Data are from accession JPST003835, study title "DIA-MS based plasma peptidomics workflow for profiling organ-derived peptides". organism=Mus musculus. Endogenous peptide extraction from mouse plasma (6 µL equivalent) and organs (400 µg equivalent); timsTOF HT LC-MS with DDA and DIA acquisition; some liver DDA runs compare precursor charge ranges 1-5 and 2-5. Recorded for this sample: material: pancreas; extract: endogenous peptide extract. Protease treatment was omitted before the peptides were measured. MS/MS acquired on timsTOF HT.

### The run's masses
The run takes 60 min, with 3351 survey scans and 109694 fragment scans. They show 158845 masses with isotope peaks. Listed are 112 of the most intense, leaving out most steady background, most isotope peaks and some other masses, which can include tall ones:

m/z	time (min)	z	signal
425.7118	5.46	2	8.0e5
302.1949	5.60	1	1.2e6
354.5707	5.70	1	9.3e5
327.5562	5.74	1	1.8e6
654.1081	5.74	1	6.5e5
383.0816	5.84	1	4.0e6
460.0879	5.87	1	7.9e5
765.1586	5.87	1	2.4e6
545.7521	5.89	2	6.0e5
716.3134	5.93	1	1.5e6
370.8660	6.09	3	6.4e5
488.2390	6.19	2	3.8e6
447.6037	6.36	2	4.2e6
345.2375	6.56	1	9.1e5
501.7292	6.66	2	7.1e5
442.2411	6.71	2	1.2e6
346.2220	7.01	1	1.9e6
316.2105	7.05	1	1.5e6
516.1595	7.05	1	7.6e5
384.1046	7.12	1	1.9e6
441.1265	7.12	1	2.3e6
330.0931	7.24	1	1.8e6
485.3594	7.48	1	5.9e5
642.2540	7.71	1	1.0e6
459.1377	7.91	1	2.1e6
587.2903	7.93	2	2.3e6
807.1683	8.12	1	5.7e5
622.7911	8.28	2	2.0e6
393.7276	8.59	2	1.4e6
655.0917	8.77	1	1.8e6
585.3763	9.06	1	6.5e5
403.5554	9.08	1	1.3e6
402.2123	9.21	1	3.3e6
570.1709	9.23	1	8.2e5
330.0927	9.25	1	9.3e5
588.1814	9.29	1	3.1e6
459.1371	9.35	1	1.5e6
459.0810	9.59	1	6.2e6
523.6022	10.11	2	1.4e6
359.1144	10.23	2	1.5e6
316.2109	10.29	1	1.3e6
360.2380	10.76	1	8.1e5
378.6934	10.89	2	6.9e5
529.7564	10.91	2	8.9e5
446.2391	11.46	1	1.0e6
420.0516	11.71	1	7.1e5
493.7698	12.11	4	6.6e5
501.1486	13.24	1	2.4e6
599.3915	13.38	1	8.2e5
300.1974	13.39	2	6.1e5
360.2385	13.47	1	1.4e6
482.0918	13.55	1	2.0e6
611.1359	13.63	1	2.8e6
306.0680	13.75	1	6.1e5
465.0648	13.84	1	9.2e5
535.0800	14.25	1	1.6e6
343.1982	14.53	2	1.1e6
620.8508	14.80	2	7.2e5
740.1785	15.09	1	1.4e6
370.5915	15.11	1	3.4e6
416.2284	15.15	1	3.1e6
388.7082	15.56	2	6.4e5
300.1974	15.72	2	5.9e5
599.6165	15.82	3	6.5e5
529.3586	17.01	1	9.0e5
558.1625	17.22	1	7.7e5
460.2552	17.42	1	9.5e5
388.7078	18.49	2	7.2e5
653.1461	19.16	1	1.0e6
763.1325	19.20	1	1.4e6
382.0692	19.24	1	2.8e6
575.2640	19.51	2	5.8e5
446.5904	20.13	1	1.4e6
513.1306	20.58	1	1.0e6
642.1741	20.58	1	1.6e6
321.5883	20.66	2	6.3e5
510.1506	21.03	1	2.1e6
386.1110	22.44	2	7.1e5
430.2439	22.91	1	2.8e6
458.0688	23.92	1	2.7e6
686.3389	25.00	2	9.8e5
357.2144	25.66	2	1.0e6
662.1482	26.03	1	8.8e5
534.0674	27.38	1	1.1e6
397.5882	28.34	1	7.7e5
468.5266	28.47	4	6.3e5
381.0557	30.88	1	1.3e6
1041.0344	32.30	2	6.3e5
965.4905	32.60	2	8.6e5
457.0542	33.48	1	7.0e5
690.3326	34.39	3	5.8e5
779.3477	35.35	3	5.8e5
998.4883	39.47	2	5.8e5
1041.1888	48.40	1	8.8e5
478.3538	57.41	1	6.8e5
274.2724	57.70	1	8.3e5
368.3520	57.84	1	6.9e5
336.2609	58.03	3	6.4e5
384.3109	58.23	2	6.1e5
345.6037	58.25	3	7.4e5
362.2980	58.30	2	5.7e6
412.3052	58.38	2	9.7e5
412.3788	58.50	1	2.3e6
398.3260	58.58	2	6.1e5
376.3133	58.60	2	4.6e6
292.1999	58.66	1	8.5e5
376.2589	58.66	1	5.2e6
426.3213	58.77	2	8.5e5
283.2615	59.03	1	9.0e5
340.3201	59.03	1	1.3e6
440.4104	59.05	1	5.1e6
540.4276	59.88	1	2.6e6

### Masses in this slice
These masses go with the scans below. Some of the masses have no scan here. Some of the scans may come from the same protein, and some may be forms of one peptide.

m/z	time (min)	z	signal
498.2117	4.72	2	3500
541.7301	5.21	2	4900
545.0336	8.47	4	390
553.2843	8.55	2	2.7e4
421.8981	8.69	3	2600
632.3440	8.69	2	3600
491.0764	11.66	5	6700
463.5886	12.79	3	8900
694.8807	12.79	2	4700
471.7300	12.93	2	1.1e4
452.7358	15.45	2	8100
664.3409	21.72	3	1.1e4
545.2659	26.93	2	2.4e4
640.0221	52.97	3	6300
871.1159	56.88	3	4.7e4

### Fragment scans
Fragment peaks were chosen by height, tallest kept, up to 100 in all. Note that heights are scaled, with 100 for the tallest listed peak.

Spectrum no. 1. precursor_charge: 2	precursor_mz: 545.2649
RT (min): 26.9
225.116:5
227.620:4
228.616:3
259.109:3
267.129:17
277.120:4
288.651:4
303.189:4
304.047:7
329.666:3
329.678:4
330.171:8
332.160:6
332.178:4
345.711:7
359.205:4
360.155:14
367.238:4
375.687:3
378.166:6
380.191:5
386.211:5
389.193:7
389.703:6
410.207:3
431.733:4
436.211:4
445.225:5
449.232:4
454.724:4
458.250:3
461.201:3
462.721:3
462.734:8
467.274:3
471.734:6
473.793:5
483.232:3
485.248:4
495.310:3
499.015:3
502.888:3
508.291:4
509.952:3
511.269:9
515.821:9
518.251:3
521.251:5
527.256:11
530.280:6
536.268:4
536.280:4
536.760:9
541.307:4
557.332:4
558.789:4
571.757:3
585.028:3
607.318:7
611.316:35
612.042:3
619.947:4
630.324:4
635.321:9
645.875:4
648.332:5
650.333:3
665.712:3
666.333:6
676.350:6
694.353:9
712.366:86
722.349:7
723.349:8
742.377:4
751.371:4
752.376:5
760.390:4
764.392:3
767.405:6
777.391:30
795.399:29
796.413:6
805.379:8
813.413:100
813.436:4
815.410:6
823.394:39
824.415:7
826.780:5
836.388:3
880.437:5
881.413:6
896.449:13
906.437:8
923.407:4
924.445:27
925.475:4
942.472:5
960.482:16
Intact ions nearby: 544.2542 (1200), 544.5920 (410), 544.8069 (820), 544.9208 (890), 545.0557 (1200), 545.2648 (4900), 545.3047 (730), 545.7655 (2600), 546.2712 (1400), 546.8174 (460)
Best hit: (ac)-SFTTRSTTF (secure)
Peak identities: y7 813.413, y6 712.366, b7 823.394, y5 611.316, y7-18 795.399, b8 924.445, y2 267.129, y8 960.482, b3-18 360.155, a8 896.449, precursor-17^2 536.760, b5 635.321, y6-18 694.353, b7-18 805.379, b8-18 906.437, b6 722.349, a5 607.318, b3 378.166, y8-18^2 471.734, y8-18 942.472, precursor-18^2 536.268, b2 277.120, int. TTR 359.205, b4-18 461.201, b2-18 259.109, b8^2 462.721

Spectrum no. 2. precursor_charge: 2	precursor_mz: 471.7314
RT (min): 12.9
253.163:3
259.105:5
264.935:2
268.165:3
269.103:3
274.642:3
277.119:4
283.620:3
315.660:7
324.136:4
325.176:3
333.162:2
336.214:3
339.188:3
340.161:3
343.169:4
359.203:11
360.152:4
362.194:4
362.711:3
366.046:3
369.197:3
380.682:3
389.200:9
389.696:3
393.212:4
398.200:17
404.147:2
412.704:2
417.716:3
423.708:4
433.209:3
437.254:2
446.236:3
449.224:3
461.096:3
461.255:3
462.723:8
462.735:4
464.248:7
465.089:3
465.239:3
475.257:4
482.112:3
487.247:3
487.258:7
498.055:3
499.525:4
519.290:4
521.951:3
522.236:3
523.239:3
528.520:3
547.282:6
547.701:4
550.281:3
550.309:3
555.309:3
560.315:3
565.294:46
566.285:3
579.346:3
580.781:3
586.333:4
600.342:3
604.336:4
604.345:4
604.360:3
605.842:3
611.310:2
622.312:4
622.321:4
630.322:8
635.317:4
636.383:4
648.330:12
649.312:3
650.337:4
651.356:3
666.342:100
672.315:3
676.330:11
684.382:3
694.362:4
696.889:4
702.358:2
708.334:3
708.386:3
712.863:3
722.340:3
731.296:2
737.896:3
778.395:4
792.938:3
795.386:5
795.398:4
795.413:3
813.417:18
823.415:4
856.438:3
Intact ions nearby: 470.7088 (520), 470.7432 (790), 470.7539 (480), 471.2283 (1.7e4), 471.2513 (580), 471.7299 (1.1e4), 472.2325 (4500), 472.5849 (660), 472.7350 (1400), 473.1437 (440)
Against scan 1, the neutral mass is about 147.07 Da lighter. Shared peaks include that scan's b2, b5 and b6. Moved by the same mass: that scan's y5 to 464.248 (y4 here), y6 to 565.294 (y5 here), y7 to 666.342 (y6 here), y8 to 813.417 (y7 here).
Best hit: (ac)-SFTTRSTT (secure)
Peak identities: y6 666.342, y5 565.294, y7 813.417, y7-18^2 398.200, y6-18 648.330, int. TTR 359.203, precursor-18^2 462.723, y4 464.248, y5-18 547.282, b2-18 259.105, b3-18 360.152, b5 635.317, b2 277.119, y7-18 795.398, y6-17 649.312, y4-18 446.236, b6 722.340, y5-17^2 274.642

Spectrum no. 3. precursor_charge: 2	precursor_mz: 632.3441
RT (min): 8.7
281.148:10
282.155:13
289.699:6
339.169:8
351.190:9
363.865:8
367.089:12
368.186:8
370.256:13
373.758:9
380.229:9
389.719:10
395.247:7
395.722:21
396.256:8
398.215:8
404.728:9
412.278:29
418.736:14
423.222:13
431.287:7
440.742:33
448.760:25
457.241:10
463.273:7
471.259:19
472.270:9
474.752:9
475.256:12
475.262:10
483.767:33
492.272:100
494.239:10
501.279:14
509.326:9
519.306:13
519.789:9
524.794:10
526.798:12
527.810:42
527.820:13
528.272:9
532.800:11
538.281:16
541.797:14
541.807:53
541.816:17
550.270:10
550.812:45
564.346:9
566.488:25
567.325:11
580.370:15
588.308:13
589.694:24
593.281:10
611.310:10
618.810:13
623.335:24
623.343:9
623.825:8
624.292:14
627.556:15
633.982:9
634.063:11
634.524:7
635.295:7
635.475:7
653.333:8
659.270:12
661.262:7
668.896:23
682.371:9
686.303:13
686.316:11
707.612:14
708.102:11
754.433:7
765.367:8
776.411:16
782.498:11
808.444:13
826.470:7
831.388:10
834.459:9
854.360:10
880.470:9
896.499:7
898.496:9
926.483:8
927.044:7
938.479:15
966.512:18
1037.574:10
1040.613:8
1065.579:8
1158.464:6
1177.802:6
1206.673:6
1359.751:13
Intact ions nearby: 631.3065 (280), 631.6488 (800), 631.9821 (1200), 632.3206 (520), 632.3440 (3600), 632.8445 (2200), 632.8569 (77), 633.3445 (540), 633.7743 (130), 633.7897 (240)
Best hit: RVRPASSAASVY (secure)
Peak identities: b10^2 492.272, b11^2 541.807, b10-17^2 483.767, b3 412.278, b9^2 448.760, precursor-18^2 623.335, b10-17 966.512, b5 580.370, b8-17 808.444, b11-18^2 532.800, y2 281.148, b4 509.326, b8-17^2 404.728, precursor-17^2 623.825, y3 368.186, b11-17 1065.579, b7 754.433, b9 896.499, b3-17 395.247

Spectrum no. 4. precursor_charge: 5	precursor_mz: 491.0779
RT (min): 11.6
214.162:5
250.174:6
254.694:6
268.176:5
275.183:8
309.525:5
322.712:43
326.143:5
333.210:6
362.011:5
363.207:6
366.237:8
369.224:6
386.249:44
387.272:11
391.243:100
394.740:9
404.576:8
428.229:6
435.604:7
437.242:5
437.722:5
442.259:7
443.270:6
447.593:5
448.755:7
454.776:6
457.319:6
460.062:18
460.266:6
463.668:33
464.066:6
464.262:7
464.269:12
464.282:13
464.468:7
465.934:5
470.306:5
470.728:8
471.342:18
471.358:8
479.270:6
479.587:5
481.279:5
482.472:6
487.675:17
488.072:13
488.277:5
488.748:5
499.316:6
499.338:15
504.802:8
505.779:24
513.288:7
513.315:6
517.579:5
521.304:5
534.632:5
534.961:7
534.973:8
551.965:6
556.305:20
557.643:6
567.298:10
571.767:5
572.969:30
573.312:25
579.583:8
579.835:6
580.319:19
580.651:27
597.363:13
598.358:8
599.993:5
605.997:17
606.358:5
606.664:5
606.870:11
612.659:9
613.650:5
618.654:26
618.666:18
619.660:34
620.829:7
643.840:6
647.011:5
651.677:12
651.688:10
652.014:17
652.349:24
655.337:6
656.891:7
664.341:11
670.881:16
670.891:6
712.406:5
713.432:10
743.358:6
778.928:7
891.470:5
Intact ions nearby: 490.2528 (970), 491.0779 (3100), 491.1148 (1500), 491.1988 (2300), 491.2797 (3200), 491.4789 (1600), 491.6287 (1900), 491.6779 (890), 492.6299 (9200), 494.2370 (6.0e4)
Best hit: TRKIVDGRVVSETNDTRVLRH (secure)
Peak identities: y6^2 391.243, b3 386.249, y15^3 M+1 580.651, y16^3 618.654, y17^3 M+2 652.349, y8^2 505.779, y9^2 556.305, y15^3 580.319, a4 471.342, precursor-17^5 487.675, y17^3 M+1 652.014, b12^2 670.881, b4 499.338, b11-18^2 597.363, y17^3 651.677, y11^2 664.341, b6 713.432, b11^3 404.576, b9-17^2 504.802, y7^2 448.755, y10^2 620.829, y11-18^2 655.337, b3-17 369.224, int. VDGR 428.229, b9^2 513.315, b4^2 250.174, b8-18^2 454.776, b13^3 481.279, b11^2 606.358, b13-18^2 712.406, int. TRVL 470.306, b12^3 447.593, b8^3 309.525

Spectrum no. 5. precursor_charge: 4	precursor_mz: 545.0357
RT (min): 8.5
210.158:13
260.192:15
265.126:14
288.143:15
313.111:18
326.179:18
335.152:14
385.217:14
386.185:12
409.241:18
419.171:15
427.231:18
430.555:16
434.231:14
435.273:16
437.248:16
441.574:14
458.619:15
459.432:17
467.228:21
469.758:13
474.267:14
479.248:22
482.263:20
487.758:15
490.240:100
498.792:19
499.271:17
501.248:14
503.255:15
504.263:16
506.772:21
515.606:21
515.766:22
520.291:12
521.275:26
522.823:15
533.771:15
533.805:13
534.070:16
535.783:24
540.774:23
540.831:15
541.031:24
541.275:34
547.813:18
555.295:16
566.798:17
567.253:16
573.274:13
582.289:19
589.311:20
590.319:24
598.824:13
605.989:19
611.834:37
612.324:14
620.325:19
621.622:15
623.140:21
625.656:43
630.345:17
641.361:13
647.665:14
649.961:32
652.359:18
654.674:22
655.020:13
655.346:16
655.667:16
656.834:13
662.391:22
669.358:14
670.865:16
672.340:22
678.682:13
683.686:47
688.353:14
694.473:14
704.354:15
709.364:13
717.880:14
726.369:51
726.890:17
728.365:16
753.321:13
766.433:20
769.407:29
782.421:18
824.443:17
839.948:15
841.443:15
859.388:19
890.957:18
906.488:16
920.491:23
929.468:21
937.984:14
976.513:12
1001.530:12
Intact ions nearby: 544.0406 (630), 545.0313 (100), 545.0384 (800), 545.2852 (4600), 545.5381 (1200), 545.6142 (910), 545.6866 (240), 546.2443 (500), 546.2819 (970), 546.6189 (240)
Best hit: KSSPTPRATAPQTQHVSPMR (probable)
Peak identities: y4 490.240, y6 726.369, y19^3 683.686, y17^3 625.656, b12^2 611.834, precursor-17^4 540.774, y18^3 654.674, y17-17^2 929.468, y5 589.311, y10-17^2 582.289, b10^2 499.271, b14-17^2 717.880, y17^2 937.984, y3-17 386.185

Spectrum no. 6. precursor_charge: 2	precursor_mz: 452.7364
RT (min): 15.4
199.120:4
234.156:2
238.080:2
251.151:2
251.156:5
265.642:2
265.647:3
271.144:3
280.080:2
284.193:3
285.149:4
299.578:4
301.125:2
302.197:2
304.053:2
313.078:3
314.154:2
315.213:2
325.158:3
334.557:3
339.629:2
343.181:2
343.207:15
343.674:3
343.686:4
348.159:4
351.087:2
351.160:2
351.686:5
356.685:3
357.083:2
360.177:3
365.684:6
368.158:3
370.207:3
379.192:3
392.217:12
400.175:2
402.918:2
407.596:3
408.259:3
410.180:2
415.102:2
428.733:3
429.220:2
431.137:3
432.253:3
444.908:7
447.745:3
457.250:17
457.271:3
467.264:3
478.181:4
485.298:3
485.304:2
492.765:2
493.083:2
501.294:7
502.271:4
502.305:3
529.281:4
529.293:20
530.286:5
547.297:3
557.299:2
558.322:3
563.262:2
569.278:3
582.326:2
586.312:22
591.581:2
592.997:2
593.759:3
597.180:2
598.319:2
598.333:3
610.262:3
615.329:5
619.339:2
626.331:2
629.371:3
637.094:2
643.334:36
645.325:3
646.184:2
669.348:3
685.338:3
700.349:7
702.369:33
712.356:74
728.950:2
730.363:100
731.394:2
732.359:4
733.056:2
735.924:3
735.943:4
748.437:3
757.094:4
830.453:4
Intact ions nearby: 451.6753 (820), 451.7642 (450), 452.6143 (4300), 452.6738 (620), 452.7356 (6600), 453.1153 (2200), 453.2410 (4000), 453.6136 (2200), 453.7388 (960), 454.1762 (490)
Best hit: RSVWGGSVG (favoured)
Peak identities: b7 730.363, b7-18 712.356, b6 643.334, a7 702.369, b5 586.312, b4 529.293, b3 343.207, a4 501.294, b7^2 365.684, b5-17^2 285.149, b5-17 569.278, b7-18^2 356.685, a3 315.213

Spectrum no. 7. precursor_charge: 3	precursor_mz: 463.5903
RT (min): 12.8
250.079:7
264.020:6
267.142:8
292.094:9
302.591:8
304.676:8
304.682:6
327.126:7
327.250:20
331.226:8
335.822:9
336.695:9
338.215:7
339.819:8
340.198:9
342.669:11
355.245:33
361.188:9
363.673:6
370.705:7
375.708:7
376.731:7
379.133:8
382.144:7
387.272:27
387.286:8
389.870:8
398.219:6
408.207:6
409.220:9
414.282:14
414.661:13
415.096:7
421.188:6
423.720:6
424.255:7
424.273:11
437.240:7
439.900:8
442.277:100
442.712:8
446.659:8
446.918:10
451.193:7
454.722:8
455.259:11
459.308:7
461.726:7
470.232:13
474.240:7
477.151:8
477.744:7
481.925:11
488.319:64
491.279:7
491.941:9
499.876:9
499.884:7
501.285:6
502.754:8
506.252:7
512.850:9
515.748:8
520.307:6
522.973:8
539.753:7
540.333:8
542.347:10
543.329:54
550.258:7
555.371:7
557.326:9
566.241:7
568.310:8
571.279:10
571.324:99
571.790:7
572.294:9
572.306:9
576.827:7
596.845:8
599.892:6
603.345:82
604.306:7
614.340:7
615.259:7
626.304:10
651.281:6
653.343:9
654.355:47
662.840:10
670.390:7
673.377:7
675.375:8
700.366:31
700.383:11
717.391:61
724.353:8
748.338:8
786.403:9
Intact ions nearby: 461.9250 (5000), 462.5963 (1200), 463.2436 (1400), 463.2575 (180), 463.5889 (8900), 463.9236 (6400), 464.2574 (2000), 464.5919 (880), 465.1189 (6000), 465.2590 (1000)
Best hit: RVVSETNDTRVL (secure)
Peak identities: b4 442.277, b5 571.324, y5 603.345, y4 488.319, y6 717.391, b6-18 654.355, b3 355.245, y6-17 700.366, y3 387.272, a3 327.250, a4 414.282, b10-17^2 571.279, b7 786.403, b8-17^2 442.712, y8^2 474.240, b3-17 338.215

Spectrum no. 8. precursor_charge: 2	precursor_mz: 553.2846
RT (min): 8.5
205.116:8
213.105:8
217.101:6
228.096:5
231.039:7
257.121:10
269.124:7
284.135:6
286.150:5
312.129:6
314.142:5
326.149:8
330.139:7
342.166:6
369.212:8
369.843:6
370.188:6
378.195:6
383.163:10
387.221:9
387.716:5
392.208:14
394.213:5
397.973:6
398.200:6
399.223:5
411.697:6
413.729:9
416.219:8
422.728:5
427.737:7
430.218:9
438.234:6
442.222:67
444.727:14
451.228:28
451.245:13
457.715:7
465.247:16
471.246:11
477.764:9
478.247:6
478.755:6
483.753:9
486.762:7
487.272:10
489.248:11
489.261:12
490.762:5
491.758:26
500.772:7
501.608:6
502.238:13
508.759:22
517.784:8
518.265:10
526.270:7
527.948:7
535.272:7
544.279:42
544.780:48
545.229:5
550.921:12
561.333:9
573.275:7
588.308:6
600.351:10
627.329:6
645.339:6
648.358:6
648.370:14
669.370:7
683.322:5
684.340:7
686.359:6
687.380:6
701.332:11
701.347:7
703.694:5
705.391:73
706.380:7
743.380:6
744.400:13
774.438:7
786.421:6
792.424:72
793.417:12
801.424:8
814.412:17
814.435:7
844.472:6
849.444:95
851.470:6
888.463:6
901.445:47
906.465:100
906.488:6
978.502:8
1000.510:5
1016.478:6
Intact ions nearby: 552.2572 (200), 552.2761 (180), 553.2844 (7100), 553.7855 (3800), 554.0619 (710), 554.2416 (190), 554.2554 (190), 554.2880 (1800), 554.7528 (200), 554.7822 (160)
Best hit: AGAGGSGSRISVS (secure)
Peak identities: y10 906.465, y9 849.444, y7 705.391, y8 792.424, b11-18^2 442.222, precursor-17^2 544.780, b11 901.445, precursor-18^2 544.279, b11^2 451.228, b12-18^2 491.758, y12-18^2 508.759, b10 814.412, y6 648.370, y10-18^2 444.727, y11^2 489.261, b9 701.332, b6-18 383.163, b4 257.121, y5 561.333, y4-18 387.221, y9-18^2 416.219, y2 205.116, b12^2 500.772, y7-18 687.380, y10-18 888.463, a10 786.421, b9-18^2 342.166, a5 286.150, b8 545.229, y8-18^2 387.716, b12 1000.510, b9-18 683.322, b5 314.142

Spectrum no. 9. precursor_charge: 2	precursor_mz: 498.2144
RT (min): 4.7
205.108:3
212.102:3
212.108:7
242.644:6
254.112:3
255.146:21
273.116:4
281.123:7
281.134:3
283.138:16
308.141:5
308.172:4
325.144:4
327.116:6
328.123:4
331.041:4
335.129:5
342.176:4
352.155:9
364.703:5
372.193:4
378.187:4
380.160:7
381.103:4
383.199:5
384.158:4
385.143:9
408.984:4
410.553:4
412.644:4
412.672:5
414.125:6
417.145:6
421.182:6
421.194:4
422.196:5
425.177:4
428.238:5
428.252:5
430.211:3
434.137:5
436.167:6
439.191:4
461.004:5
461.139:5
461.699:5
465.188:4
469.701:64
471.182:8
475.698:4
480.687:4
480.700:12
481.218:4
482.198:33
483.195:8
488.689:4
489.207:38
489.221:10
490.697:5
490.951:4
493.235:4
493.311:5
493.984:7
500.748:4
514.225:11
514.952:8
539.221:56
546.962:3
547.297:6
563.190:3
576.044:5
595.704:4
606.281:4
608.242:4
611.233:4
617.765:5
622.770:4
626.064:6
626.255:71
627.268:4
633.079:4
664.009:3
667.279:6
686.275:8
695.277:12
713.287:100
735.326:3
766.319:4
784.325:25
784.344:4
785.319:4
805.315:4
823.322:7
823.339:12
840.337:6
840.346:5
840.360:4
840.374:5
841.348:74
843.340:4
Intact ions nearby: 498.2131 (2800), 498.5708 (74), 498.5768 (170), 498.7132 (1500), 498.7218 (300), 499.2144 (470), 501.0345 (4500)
Best hit: GPGASSGPGGDH (secure)
Peak identities: y8 713.287, y10 841.348, y7 626.255, y11^2 469.701, y6 539.221, precursor-18^2 489.207, y5 482.198, y9 784.325, a4 255.146, b4 283.138, y8-18 695.277, y10-18 823.339, b7 514.225, y4 385.143, b5-18 352.155, y10^2 421.182, b11 840.346, y9-18 766.319, b6-18 439.191, y3 328.123, y7-18 608.242, b3 212.102

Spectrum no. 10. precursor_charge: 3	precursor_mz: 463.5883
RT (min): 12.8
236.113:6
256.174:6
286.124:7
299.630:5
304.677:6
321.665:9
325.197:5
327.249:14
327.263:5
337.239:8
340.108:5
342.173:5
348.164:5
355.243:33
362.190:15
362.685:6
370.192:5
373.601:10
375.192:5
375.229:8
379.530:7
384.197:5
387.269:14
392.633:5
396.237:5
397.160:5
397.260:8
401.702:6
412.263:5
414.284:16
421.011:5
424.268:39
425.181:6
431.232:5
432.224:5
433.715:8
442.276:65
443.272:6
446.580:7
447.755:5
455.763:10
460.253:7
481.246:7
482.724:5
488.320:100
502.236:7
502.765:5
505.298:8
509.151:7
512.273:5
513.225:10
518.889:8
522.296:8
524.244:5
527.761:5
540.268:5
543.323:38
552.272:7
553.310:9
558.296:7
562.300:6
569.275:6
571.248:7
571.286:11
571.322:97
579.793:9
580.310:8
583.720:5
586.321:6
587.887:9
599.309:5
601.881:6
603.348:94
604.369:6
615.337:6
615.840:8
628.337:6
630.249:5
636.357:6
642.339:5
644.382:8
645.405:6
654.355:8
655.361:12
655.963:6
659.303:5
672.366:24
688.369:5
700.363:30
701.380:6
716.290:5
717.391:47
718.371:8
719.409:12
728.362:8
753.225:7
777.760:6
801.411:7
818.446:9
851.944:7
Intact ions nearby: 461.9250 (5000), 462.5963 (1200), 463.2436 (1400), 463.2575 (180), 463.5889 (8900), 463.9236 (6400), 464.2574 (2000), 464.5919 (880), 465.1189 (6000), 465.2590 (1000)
The same precursor as scan 7 and at about the same time. Recurring here: scan 7's b3, b4, b5, y3, y4, y5 and y6.
Best hit: RVVSETNDTRVL (secure)
Peak identities: y4 488.320, b5 571.322, y5 603.348, b4 442.276, y6 717.391, b4-18 424.268, a5 543.323, b3 355.243, y6-17 700.363, b6 672.366, a4 414.284, a3 327.249, y3 387.269, b10-17^2 571.286, y7 818.446, b5-18 553.310, b10^2 579.793, b6-18 654.355, b3-18 337.239, y10-18^2 558.296, y7-17 801.411, b2 256.174, y5-17 586.321

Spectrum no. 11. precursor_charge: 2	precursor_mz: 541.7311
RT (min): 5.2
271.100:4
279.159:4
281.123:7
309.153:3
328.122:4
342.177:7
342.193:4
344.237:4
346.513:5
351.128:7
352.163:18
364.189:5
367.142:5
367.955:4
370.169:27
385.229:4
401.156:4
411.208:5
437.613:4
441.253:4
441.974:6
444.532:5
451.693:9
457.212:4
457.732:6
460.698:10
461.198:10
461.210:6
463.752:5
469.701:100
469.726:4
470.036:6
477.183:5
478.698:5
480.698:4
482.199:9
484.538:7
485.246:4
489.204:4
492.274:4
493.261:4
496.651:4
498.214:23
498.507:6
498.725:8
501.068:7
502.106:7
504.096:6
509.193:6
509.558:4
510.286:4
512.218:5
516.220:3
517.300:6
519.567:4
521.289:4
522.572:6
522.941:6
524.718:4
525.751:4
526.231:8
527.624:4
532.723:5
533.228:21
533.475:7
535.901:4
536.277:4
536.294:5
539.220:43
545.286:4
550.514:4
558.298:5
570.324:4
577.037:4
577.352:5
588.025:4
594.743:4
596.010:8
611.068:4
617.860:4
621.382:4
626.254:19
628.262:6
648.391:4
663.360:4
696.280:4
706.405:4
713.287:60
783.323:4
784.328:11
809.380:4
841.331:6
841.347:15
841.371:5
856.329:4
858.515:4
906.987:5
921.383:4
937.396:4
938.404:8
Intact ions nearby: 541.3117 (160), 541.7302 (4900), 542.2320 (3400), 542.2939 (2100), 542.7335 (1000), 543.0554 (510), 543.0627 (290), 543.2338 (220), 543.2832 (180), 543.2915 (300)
Relative to scan 9, this peptide measures about 87.03 Da heavier. Shared peaks include scan 9's y3, y5, y6, y7, y8, y9, y10 and y11^2. Shifted by that mass: scan 9's b4 to 370.169 (b5 here).
Best hit: SGPGASSGPGGDH (secure)
Peak identities: y11^2 469.701, y8 713.287, y6 539.220, b5 370.169, y12^2 498.214, y7 626.254, b5-18 352.163, y10 841.347, y9 784.328, y11-18^2 M+1 461.198, y11-18^2 460.698, y5 482.199, y11 938.404, b7-18 526.231, b4-18 281.123, a5 342.177, precursor-18^2 532.723, y4-18 367.142, y3 328.122, y2 271.100, y12-18^2 489.204, b6 457.212

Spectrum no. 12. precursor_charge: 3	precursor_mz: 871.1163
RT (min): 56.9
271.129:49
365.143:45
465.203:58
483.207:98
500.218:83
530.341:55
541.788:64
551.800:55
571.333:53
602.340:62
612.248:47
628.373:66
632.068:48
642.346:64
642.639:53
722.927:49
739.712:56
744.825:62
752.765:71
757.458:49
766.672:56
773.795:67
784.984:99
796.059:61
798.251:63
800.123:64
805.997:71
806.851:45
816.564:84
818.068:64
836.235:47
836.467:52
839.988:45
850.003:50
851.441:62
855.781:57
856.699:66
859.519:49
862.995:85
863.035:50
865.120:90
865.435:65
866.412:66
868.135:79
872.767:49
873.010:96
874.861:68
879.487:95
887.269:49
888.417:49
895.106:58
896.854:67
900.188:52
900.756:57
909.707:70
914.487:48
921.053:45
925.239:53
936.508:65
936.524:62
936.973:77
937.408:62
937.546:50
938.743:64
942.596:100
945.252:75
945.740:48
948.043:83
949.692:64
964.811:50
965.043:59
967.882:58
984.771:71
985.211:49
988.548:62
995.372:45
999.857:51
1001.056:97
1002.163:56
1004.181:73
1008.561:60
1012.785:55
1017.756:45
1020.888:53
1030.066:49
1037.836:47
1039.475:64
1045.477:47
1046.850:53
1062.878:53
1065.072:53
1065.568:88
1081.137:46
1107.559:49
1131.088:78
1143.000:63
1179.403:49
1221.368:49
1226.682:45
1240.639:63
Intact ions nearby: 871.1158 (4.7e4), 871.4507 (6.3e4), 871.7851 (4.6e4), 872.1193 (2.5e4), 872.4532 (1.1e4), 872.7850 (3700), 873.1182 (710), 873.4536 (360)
Best hit: not identified

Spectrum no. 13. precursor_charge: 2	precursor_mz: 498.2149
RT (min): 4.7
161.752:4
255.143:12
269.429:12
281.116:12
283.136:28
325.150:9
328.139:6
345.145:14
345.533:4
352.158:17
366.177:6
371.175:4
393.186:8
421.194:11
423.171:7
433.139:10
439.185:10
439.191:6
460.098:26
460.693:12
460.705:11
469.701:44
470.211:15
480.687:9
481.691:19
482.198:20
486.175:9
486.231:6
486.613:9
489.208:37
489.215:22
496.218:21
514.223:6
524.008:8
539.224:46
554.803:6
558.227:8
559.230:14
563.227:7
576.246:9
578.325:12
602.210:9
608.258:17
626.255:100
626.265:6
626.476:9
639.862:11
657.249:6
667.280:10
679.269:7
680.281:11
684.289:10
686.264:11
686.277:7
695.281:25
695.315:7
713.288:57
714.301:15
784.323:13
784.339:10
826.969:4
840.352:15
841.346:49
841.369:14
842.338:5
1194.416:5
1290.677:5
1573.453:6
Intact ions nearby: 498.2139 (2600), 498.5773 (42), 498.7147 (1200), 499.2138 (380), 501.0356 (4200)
Same precursor as scan 9 and at about the same time. Shared peaks include that scan's b11, y5, y6, y7, y8, y9, y10 and y11^2.
Best hit: GPGASSGPGGDH (secure)
Peak identities: y7 626.255, y8 713.288, y10 841.346, y6 539.224, y11^2 469.701, precursor-18^2 489.208, b4 283.136, y8-18 695.281, b7-18 496.218, y5 482.198, b5-18 352.158, b11 840.352, y9 784.323, y11-18^2 460.693, a7 486.231, b6-18 439.191, b7 514.223

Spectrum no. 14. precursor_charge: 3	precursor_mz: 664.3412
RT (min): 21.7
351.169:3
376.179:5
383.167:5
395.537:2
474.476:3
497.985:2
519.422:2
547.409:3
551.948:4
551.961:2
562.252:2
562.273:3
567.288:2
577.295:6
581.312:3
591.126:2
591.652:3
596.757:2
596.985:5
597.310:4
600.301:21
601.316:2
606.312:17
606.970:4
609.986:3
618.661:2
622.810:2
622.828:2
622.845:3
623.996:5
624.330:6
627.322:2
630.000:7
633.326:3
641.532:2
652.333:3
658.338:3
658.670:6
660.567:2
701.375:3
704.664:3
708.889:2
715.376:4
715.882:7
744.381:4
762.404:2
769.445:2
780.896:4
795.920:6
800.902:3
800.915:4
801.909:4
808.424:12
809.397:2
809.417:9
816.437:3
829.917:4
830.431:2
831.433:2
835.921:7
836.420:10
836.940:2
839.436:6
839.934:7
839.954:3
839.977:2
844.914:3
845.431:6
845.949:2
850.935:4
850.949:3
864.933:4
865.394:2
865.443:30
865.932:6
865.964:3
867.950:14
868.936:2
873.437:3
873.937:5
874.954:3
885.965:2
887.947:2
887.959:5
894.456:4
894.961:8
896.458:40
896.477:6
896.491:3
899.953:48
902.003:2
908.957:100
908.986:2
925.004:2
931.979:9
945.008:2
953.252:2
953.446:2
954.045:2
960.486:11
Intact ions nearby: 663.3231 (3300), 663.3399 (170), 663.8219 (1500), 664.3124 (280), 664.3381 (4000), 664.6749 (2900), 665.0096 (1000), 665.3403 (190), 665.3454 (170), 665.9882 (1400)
Best hit: AGAGGSGSRISVSRSVWGGSVG (secure)
Peak identities: b20^2 908.957, b20-18^2 899.953, y19^2 896.458, b19^2 865.443, y18^2 867.950, b17^2 808.424, y21^2 960.486, y20^2 931.979, b16^2 M+1 715.882, y17^2 M+1 839.934, precursor-17^3 658.670, y16^2 795.920, y17^2 839.436, y5 376.179, b6-18 383.167, b16^2 715.376, precursor-18^3 658.338, b9^2 351.169, y19-17^2 887.947, y6 562.252, b18^2 836.940, y17-18^2 830.431

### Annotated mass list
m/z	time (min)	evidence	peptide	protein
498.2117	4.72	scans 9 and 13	GPGASSGPGGDH	Eef1d
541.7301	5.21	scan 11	SGPGASSGPGGDH	Eef1d
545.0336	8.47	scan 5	KSSPTPRATAPQTQHVSPMR	Eef1d
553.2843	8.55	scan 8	AGAGGSGSRISVS	Krt18 (or a close relative)
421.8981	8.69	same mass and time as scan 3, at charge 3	RVRPASSAASVY	Krt18 (or a close relative)
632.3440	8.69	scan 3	RVRPASSAASVY	Krt18 (or a close relative)
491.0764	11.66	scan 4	TRKIVDGRVVSETNDTRVLRH	Krt18 (or a close relative)
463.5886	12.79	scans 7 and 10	RVVSETNDTRVL	Krt18 (or a close relative)
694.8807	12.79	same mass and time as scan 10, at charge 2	RVVSETNDTRVL	Krt18 (or a close relative)
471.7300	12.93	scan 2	(ac)-SFTTRSTT	Krt18 (or a close relative)
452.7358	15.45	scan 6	RSVWGGSVG (uncertain)	Krt18 (or a close relative), if the peptide is right
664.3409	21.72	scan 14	AGAGGSGSRISVSRSVWGGSVG	Krt18 (or a close relative)
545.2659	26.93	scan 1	(ac)-SFTTRSTTF	Krt18 (or a close relative)
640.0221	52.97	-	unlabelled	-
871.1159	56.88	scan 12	unlabelled	-

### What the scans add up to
- Scans 1, 2, 3, 4, 7, 8, 10 and 14: 7 peptides of Keratin, type I cytoskeletal 18 (Krt18, P05784). These scans cover residues 2-10, 26-59 and 403-423 of its 423 residues. Scan 6 may belong here too.
- Scans 5, 9, 11 and 13: 3 peptides of Elongation factor 1-delta (Eef1d, P57776). These scans cover residues 65-77 and 117-136 of its 281 residues.